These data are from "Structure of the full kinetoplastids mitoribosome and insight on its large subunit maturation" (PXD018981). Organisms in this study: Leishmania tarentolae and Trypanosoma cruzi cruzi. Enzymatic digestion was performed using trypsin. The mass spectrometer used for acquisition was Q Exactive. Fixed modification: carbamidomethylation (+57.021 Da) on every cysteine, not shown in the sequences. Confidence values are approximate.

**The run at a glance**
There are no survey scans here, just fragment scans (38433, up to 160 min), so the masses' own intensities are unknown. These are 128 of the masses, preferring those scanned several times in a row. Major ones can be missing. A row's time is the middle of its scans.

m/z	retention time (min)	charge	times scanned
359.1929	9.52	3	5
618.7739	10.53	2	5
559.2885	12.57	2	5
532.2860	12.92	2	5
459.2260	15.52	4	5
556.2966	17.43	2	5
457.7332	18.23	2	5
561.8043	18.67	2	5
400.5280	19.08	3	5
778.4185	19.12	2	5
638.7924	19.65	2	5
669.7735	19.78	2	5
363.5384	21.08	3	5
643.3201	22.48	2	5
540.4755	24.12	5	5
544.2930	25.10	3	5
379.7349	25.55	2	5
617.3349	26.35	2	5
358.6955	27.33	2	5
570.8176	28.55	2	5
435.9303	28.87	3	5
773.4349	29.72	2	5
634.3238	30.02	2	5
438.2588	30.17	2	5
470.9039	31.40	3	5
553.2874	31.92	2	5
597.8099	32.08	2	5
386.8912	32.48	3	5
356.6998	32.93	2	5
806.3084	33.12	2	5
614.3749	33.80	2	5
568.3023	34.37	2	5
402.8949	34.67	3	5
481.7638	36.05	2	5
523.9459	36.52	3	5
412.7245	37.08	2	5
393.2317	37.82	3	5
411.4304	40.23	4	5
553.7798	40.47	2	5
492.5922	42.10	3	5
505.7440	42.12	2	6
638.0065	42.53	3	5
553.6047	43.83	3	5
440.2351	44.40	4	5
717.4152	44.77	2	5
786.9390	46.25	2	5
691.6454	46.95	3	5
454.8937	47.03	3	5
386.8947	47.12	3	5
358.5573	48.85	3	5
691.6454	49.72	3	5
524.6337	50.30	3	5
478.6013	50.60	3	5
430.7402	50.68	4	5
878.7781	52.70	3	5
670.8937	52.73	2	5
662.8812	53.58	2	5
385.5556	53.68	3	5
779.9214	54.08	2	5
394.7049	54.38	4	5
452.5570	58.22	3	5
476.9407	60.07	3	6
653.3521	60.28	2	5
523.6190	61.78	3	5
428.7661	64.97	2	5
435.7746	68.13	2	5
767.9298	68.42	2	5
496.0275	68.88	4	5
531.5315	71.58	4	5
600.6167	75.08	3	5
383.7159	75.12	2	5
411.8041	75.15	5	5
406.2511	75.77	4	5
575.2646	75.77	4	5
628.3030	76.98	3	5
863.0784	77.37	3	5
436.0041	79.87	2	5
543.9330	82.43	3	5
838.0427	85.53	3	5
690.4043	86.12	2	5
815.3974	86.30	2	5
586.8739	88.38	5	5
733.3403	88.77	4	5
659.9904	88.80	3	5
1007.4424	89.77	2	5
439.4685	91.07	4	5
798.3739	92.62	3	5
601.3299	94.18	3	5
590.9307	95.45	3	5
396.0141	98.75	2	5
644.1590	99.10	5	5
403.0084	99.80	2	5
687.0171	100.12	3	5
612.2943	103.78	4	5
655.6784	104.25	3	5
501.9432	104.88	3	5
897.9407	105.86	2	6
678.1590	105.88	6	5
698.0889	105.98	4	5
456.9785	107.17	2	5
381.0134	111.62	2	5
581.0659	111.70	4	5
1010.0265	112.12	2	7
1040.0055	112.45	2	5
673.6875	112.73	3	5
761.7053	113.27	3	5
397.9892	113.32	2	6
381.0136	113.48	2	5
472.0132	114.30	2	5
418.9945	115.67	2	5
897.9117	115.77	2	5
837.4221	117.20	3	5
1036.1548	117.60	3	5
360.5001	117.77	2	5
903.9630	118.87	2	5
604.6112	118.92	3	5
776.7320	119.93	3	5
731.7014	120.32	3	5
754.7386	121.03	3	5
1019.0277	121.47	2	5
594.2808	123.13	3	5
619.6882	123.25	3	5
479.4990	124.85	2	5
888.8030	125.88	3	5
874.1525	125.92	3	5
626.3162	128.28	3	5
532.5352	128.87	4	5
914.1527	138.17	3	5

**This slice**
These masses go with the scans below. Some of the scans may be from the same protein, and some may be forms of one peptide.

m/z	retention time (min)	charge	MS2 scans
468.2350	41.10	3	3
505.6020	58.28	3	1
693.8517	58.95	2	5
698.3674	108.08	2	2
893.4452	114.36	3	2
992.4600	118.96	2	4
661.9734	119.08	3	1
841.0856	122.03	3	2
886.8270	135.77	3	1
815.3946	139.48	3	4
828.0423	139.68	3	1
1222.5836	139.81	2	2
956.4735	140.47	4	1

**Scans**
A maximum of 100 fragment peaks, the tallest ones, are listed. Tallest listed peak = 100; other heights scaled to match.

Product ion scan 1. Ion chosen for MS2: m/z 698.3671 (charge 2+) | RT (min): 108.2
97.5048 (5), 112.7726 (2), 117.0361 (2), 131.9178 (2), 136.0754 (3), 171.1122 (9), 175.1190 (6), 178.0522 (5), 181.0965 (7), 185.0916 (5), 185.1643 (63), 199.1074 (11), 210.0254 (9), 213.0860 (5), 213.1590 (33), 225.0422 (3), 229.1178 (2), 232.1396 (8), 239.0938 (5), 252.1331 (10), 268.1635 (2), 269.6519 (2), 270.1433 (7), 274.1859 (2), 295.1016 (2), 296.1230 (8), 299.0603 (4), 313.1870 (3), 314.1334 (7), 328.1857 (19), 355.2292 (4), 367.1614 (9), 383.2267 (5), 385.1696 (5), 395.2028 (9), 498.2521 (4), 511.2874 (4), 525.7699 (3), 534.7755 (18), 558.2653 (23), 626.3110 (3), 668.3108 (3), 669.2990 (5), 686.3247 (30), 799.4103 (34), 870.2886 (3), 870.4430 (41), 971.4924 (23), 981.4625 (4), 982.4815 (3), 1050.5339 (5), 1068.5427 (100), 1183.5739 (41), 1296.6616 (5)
Marked peaks: y1 175.1190, y2 232.1396, y3 395.2028, y4 558.2653, y5 686.3247, y6 799.4103, y7 870.4430, y8 971.4924, y9 1068.5427, y9^2 534.7755, y10 1183.5739, y11 1296.6616, b2 213.1590, b3 328.1857, y5-NH3 669.2990, y9-H2O 1050.5339, y9-H2O^2 525.7699, a2 185.1643, internal PT-CO 171.1122, internal PT-H2O 181.0965, internal DP-CO 185.0916, internal PT 199.1074, internal DP 213.0860, internal LD 229.1178, internal PTA-H2O 252.1331, internal PTA 270.1433, internal DPT-H2O 296.1230, internal ALQ 313.1870, internal DPT 314.1334, internal PTAL 383.2267, internal DPTA 385.1696, internal PTALQ 511.2874, immonium Y 136.0754
Call: VLDPTALQYYGR [confident]
From: Uncharacterized protein (C4B63_31g65, A0A2V2VD20, Trypanosoma cruzi)

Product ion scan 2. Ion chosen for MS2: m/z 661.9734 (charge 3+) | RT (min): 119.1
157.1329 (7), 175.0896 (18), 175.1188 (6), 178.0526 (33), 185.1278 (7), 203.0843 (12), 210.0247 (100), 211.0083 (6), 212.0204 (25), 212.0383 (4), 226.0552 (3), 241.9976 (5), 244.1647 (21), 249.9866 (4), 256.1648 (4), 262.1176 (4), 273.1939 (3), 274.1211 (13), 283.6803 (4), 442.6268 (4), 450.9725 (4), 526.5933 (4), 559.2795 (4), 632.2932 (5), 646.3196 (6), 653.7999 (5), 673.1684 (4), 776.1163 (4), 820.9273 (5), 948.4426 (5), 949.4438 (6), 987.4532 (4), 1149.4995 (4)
Marked peaks: y2 244.1647, y4 559.2795, y5 646.3196, y8 948.4426, b2 203.0843, b3 274.1211, a2 175.0896, internal ALA 256.1648, y8 M+1 949.4438
Call: AMALAEFNSTSNTSWEPK [probable]
From: Uncharacterized protein (C4B63_31g65, A0A2V2VD20, Trypanosoma cruzi)

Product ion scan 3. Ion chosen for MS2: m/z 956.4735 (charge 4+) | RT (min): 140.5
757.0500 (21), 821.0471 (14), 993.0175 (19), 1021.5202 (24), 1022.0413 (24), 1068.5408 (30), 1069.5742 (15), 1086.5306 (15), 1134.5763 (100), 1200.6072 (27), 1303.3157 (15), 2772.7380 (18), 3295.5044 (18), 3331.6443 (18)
Marked peaks: y9 1068.5408, y17^2 993.0175, y18^2 1021.5202, y20^2 1134.5763
Call: LLPGMFYMLDGDSIPEGFTANRVLDPTALQYYGR at M+2 [possible]
From: Uncharacterized protein (C4B63_31g65, A0A2V2VD20, Trypanosoma cruzi), if the peptide is right

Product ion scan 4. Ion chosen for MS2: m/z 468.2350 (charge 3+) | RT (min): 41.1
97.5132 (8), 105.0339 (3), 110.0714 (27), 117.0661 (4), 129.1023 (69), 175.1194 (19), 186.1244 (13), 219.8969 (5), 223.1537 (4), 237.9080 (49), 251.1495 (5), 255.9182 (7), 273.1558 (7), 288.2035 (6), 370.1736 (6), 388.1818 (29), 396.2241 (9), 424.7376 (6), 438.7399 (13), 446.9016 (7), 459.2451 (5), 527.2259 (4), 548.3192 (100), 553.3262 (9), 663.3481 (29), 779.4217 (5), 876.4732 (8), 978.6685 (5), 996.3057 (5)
Marked peaks: y1 175.1194, y2 288.2035, y4 553.3262, y6 779.4217, y7 876.4732, y7^2 438.7399, b2 251.1495, b4 527.2259, a2 223.1537, precursor-CH4SO^3 446.9016, immonium H 110.0714
Call: HLEM(+15.99)PPEHQLR [confident]
From: a variant or close relative of Uncharacterized protein (C4B63_31g65, A0A2V2VD20, Trypanosoma cruzi)

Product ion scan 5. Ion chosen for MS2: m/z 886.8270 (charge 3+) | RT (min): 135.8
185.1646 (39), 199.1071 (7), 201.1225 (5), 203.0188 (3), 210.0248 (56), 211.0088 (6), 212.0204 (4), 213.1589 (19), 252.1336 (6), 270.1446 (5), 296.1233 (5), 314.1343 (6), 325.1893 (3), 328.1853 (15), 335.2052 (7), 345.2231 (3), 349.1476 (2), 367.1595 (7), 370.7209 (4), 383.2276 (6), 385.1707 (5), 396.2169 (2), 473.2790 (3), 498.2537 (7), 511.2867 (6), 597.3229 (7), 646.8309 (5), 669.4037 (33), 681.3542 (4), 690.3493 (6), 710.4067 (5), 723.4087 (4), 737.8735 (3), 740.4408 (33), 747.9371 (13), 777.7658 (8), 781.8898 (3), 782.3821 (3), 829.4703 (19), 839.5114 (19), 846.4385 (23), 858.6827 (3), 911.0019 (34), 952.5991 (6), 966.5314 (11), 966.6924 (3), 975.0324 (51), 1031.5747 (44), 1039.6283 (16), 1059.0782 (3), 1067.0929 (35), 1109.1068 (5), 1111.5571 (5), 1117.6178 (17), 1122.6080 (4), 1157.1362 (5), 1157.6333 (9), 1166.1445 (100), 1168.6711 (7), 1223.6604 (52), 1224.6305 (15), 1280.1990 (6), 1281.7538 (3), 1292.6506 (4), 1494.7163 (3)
Relative to scan 1, this peptide measures about 1262.74 Da heavier. Shared peaks include that scan's b2 and b3. Shifted by that mass, divided by the ion's charge: that scan's y9^2 to 1166.1445 (y21^2 here).
Marked peaks: y3 345.2231, y4 473.2790, y6 669.4037, y6^2 335.2052, y7 740.4408, y7^2 370.7209, y8 839.5114, y9 952.5991, y10 1039.6283, y11 1168.6711, y12 1281.7538, y14^2 747.9371, y15^2 829.4703, y16^2 911.0019, y17^2 975.0324, y18^2 1031.5747, y19^2 1067.0929, y20^2 1117.6178, y21^2 1166.1445, y21^3 777.7658, y22^2 1223.6604, y23^2 1280.1990, b2 213.1589, b3 328.1853, b6 597.3229, b7 710.4067, b21^2 1157.6333, y7-NH3 723.4087, y17-NH3^2 966.5314, y20-NH3^2 1109.1068, y21-H2O^2 1157.1362, a2 185.1646, internal PT 199.1071, internal SL 201.1225, internal PTA-H2O 252.1336, internal PTA 270.1446, internal DPT-H2O 296.1233, internal DPT 314.1343, internal PVQ 325.1893, internal PTAL 383.2276, internal DPTA 385.1707, internal PTALQ 511.2867
Call: VLDPTALQYYGRLESLVAPVQAVR [confident]
From: Uncharacterized protein (C4B63_31g65, A0A2V2VD20, Trypanosoma cruzi)

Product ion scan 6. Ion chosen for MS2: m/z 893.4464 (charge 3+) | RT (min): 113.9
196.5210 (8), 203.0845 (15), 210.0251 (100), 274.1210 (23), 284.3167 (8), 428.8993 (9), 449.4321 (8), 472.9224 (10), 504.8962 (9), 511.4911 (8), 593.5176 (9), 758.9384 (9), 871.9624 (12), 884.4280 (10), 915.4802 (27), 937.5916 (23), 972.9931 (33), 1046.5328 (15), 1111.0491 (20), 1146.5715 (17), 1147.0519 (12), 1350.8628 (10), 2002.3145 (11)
Marked peaks: y8 937.5916, y15^2 871.9624, y16^2 915.4802, y17^2 972.9931, y18^2 1046.5328, y19^2 1111.0491, y20^2 1146.5715, b2 203.0845, b3 274.1210
Call: AMALAEFN(+0.98)STSNTSWEPKLQAPKR [probable]
From: Uncharacterized protein (C4B63_31g65, A0A2V2VD20, Trypanosoma cruzi)

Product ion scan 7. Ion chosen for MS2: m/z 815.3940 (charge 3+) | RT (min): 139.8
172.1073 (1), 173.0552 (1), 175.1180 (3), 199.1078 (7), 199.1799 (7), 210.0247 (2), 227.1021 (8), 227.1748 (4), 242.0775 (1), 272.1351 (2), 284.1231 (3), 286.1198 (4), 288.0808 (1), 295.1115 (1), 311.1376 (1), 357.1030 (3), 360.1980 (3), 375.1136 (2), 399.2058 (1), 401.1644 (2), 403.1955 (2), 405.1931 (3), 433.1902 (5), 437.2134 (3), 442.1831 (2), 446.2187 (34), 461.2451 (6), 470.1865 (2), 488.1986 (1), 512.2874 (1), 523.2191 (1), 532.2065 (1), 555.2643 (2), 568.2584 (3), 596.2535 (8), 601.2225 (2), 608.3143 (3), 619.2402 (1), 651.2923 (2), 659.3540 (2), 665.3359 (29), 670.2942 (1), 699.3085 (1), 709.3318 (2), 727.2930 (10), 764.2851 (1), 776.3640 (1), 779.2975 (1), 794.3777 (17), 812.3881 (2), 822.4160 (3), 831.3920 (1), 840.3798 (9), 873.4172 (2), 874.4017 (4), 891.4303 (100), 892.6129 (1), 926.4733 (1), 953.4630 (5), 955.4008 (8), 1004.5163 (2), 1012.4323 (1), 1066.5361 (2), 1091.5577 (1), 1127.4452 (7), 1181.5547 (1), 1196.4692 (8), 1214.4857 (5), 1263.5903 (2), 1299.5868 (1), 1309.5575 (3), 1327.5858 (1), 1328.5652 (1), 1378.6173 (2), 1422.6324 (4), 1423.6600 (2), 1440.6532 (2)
Marked peaks: y1 175.1180, y3 360.1980, y4 461.2451, y5 608.3143, y6 665.3359, y7 794.3777, y8 891.4303, y8^2 446.2187, y9 1004.5163, y10 1091.5577, y12 1263.5903, y13 1378.6173, b2 227.1748, b5 512.2874, b6 659.3540, b7 822.4160, b8 953.4630, b9 1066.5361, b10 1181.5547, b13 1440.6532, y2-NH3 272.1351, y7-H2O 776.3640, y8-H2O 873.4172, y8-NH3 874.4017, y8-H2O^2 437.2134, b13-H2O 1422.6324, a2 199.1799, internal DG 173.0552, internal PE-CO 199.1078, internal PE 227.1021, internal PEG 284.1231, internal PGM 286.1198, internal DGD 288.0808, internal YM 295.1115, internal FY 311.1376, internal DGDS 375.1136, internal LPGM 399.2058, internal LDGD 401.1644, internal PGMF 433.1902, internal YMLD 523.2191, internal FYML 555.2643, internal PGMFY 596.2535, internal PGMFYM 727.2930
Call: LLPGMFYMLDGDSIPEGFTANR [confident]
From: Uncharacterized protein (C4B63_31g65, A0A2V2VD20, Trypanosoma cruzi)

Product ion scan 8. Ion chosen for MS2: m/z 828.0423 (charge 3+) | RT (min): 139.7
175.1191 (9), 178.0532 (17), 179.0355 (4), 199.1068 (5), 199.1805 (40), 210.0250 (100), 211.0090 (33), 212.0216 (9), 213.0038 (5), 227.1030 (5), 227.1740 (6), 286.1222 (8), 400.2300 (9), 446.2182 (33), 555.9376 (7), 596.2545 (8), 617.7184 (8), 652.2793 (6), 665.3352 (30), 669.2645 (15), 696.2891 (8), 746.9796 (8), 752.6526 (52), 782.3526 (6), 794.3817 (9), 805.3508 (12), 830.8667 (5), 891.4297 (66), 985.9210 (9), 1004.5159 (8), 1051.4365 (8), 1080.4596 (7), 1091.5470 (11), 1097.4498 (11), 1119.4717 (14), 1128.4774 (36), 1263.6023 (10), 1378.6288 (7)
Compared with scan 7, this peptide measures about 37.94 Da heavier. Recurring here: that scan's y1, y6, y7, y8, y8^2, y9, y10 and y12.
Marked peaks: y1 175.1191, y6 665.3352, y7 794.3817, y8 891.4297, y8^2 446.2182, y9 1004.5159, y10 1091.5470, y12 1263.6023, y15^2 830.8667, y17^2 985.9210, y18^2 1051.4365, y20^2 1128.4774, y20^3 752.6526, b2 227.1740, y20-H2O^2 1119.4717, a2 199.1805, internal PE-CO 199.1068, internal PE 227.1030, internal PGM 286.1222, internal PGMFY 596.2545
Call: LLPGMFYMLDGDSIPEGFTANR and a calcium ion in place of two protons (+37.947 Da), position not fixed by the fragments [probable]
From: Uncharacterized protein (C4B63_31g65, A0A2V2VD20, Trypanosoma cruzi)

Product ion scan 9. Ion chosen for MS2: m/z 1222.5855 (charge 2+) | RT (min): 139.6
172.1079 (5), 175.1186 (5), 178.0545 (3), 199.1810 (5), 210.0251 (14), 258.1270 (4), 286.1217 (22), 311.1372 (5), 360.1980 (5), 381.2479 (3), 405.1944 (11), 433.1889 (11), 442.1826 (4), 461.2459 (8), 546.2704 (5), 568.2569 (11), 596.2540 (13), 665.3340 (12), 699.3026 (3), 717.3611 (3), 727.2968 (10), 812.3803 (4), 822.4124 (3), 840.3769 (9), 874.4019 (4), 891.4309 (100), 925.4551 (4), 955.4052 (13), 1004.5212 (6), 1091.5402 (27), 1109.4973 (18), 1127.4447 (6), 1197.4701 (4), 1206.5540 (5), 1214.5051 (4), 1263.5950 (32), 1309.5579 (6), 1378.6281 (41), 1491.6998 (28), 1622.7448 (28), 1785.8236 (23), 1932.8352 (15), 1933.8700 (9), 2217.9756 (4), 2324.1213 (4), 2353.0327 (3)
The same neutral mass as scan 7, in a different charge state and at about the same time. Recurring here: that scan's y3, y4, y6, y8, y9, y10, y12 and y13.
Marked peaks: y1 175.1186, y3 360.1980, y4 461.2459, y6 665.3340, y8 891.4309, y9 1004.5212, y10 1091.5402, y12 1263.5950, y13 1378.6281, y14 1491.6998, y15 1622.7448, y16 1785.8236, y20 2217.9756, y20^2 1109.4973, b4 381.2479, b7 822.4124, y8-NH3 874.4019, a2 199.1810, internal PGM 286.1217, internal FY 311.1372, internal PGMF 433.1889, internal PGMFY 596.2540, internal PGMFYM 727.2968
Call: LLPGMFYMLDGDSIPEGFTANR [confident]
From: Uncharacterized protein (C4B63_31g65, A0A2V2VD20, Trypanosoma cruzi)

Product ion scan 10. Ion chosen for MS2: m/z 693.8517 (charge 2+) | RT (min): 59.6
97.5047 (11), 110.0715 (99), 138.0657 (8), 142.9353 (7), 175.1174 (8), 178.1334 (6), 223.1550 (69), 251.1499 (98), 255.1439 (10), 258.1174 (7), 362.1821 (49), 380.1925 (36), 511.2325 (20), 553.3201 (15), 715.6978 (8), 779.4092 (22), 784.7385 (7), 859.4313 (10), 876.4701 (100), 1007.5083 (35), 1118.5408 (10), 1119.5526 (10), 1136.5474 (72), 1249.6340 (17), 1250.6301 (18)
Relative to scan 4, the neutral mass is about 15.99 Da lighter. Shared peaks include that scan's b2, y1, y4, y6 and y7. Moved by the same mass: that scan's b4 to 511.2325.
Marked peaks: y1 175.1174, y4 553.3201, y6 779.4092, y7 876.4701, y8 1007.5083, y9 1136.5474, y10 1249.6340, b2 251.1499, b3 380.1925, b4 511.2325, y9-H2O 1118.5408, b3-H2O 362.1821, a2 223.1550, immonium H 110.0715, y9-H2O M+1 1119.5526, y10 M+1 1250.6301
Call: HLEMPPEHQLR [confident]
From: a variant or close relative of Uncharacterized protein (C4B63_31g65, A0A2V2VD20, Trypanosoma cruzi)

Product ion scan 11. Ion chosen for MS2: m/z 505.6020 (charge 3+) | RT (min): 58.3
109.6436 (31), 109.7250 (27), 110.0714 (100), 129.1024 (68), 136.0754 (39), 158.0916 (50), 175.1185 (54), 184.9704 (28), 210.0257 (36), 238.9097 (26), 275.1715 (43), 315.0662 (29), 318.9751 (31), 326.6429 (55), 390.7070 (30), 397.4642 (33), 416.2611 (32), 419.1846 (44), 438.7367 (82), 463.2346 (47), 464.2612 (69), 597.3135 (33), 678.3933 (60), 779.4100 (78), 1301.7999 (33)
Against scan 4, the neutral mass is about 112.10 Da heavier. Recurring here: scan 4's y1, y6 and y7^2.
Marked peaks: y1 175.1185, y3 416.2611, y6 779.4100, y7^2 438.7367, y1-NH3 158.0916, immonium H 110.0714
Call: KHLEMPPEHQLR [probable]
From: a variant or close relative of Uncharacterized protein (C4B63_31g65, A0A2V2VD20, Trypanosoma cruzi)

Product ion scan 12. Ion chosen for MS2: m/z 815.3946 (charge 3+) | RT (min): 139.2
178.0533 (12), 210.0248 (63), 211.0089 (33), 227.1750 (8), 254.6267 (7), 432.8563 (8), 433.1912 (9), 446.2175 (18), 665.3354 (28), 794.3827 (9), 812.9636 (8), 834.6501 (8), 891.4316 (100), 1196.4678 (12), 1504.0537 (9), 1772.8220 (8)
The same precursor as scan 7. Shared peaks include that scan's b2, y6, y7, y8 and y8^2.
Marked peaks: y6 665.3354, y7 794.3827, y8 891.4316, y8^2 446.2175, b2 227.1750, internal PGMF 433.1912
Call: LLPGMFYMLDGDSIPEGFTANR [possible]
From: Uncharacterized protein (C4B63_31g65, A0A2V2VD20, Trypanosoma cruzi), if the peptide is right

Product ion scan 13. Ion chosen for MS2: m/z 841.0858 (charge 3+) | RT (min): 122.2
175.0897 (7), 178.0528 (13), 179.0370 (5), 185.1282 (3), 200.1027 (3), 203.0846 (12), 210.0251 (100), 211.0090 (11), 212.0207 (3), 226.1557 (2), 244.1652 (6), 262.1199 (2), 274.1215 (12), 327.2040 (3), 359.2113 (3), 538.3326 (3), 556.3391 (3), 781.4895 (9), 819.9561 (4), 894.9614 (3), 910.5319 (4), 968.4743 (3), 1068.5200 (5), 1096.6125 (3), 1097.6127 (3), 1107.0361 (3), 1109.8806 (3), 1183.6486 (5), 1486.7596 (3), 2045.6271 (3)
Against scan 2, this peptide measures about 537.34 Da heavier. The peaks in common include that scan's b2, b3 and y2. Moved by the same mass: scan 2's y4 to 1096.6125 (y9 here), y5 to 1183.6486 (y10 here).
Marked peaks: y2 244.1652, y5 556.3391, y7 781.4895, y8 910.5319, y9 1096.6125, y10 1183.6486, b2 203.0846, b3 274.1215, y2-H2O 226.1557, a2 175.0897, internal PKLQA 538.3326, y9 M+1 1097.6127
Call: AMALAEFNSTSNTSWEPKLQAPK [probable]
From: Uncharacterized protein (C4B63_31g65, A0A2V2VD20, Trypanosoma cruzi)

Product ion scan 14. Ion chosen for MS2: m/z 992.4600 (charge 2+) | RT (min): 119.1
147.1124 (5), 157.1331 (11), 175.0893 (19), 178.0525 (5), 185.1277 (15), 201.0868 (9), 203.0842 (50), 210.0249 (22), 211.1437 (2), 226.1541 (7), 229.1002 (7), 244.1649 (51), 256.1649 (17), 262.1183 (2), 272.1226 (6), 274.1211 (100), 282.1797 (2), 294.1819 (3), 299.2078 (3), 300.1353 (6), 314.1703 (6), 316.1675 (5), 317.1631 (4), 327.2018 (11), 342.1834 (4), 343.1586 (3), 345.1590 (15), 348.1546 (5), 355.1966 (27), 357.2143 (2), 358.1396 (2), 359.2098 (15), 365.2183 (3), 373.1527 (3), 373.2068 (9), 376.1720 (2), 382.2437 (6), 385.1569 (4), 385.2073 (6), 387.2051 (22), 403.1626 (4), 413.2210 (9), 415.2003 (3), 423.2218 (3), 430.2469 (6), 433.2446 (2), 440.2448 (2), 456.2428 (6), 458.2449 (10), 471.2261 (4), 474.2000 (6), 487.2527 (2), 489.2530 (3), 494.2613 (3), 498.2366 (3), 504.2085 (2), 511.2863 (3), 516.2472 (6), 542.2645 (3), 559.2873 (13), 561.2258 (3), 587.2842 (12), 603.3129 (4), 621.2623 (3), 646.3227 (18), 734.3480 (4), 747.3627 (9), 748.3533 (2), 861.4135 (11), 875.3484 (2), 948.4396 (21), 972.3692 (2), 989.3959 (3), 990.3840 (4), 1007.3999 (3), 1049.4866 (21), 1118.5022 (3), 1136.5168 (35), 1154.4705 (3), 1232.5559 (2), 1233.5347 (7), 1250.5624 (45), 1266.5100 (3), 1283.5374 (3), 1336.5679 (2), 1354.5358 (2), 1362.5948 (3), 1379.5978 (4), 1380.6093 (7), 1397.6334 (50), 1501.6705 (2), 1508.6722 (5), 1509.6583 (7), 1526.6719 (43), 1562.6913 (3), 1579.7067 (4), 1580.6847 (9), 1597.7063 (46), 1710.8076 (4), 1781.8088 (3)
Same neutral mass as scan 2, at another charge and at about the same time. Shared peaks include that scan's b2, b3, y2, y4, y5 and y8.
Marked peaks: y1 147.1124, y2 244.1649, y3 373.2068, y4 559.2873, y5 646.3227, y6 747.3627, y7 861.4135, y8 948.4396, y9 1049.4866, y10 1136.5168, y11 1250.5624, y12 1397.6334, y13 1526.6719, y14 1597.7063, b2 203.0842, b3 274.1211, b4 387.2051, b5 458.2449, b6 587.2842, b7 734.3480, y2-H2O 226.1541, y3-H2O 355.1966, y4-NH3 542.2645, y9-H2O^2 516.2472, y10-H2O 1118.5022, y11-H2O 1232.5559, y11-NH3 1233.5347, y12-NH3 1380.6093, y13-H2O 1508.6722, y13-NH3 1509.6583, y14-H2O 1579.7067, y14-NH3 1580.6847, a2 175.0893, a4 359.2098, a5 430.2469, internal AL-CO 157.1331, internal AL 185.1277, internal AE 201.0868, internal ALA 256.1649, internal FN 262.1183, internal LAE 314.1703, internal MAL 316.1675, internal AEF 348.1546, internal ALAE 385.2073, internal SWE 403.1626, internal TSWE 504.2085
Call: AMALAEFNSTSNTSWEPK [confident]
From: Uncharacterized protein (C4B63_31g65, A0A2V2VD20, Trypanosoma cruzi)

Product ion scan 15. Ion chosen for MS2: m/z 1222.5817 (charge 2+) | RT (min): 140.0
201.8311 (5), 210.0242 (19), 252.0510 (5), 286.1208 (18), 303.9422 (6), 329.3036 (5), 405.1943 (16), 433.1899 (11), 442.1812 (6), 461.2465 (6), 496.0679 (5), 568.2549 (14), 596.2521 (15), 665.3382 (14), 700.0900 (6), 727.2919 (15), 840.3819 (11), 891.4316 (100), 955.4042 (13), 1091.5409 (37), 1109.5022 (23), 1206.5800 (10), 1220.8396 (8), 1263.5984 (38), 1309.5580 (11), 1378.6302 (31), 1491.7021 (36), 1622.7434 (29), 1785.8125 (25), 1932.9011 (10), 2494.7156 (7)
Same precursor as scan 9 and at about the same time. Recurring here: scan 9's y8, y10, y12, y13, y14, y15, y16 and y20^2.
Marked peaks: y4 461.2465, y6 665.3382, y8 891.4316, y10 1091.5409, y11 1206.5800, y12 1263.5984, y13 1378.6302, y14 1491.7021, y15 1622.7434, y16 1785.8125, y17 1932.9011, y20^2 1109.5022, internal PGM 286.1208, internal PGMF 433.1899, internal MFY 442.1812, internal PGMFY 596.2521, internal PGMFYM 727.2919
Call: LLPGMFYMLDGDSIPEGFTANR [confident]
From: Uncharacterized protein (C4B63_31g65, A0A2V2VD20, Trypanosoma cruzi)

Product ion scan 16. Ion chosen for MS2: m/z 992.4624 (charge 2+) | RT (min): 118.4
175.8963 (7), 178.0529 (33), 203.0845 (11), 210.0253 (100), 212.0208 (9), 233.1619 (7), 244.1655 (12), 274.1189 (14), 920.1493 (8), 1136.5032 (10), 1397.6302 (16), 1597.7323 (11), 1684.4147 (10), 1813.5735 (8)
The same precursor as scan 14. Shared peaks include scan 14's b2, b3, y2, y10, y12 and y14.
Marked peaks: y2 244.1655, y10 1136.5032, y12 1397.6302, y14 1597.7323, b2 203.0845, b3 274.1189
Call: AMALAEFNSTSNTSWEPK [probable]
From: Uncharacterized protein (C4B63_31g65, A0A2V2VD20, Trypanosoma cruzi)

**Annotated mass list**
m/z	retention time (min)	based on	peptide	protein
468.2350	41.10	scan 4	HLEM(+15.99)PPEHQLR	a variant or close relative of Uncharacterized protein (A0A2V2VD20)
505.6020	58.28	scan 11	KHLEMPPEHQLR	a variant or close relative of Uncharacterized protein (A0A2V2VD20)
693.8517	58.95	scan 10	HLEMPPEHQLR	a variant or close relative of Uncharacterized protein (A0A2V2VD20)
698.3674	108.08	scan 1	VLDPTALQYYGR	Uncharacterized protein (A0A2V2VD20)
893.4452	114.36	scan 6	AMALAEFN(+0.98)STSNTSWEPKLQAPKR	Uncharacterized protein (A0A2V2VD20)
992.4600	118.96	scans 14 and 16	AMALAEFNSTSNTSWEPK	Uncharacterized protein (A0A2V2VD20)
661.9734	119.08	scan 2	AMALAEFNSTSNTSWEPK	Uncharacterized protein (A0A2V2VD20)
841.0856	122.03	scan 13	AMALAEFNSTSNTSWEPKLQAPK	Uncharacterized protein (A0A2V2VD20)
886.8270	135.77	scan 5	VLDPTALQYYGRLESLVAPVQAVR	Uncharacterized protein (A0A2V2VD20)
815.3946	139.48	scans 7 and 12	LLPGMFYMLDGDSIPEGFTANR	Uncharacterized protein (A0A2V2VD20)
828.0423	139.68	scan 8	LLPGMFYMLDGDSIPEGFTANR with a calcium ion in place of two protons (+37.947 Da) (unlocalised)	Uncharacterized protein (A0A2V2VD20)
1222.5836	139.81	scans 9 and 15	LLPGMFYMLDGDSIPEGFTANR	Uncharacterized protein (A0A2V2VD20)
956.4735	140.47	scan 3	LLPGMFYMLDGDSIPEGFTANRVLDPTALQYYGR at M+2 (uncertain)	Uncharacterized protein (A0A2V2VD20), if the peptide is right

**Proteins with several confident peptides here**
- Scans 1, 2, 4, 5, 6, 7, 8, 9, 10, 11, 13, 14, 15 and 16: 8 peptides of Uncharacterized protein (C4B63_31g65, A0A2V2VD20, Trypanosoma cruzi) or of its close relatives. Scans 3 and 12 may belong here too.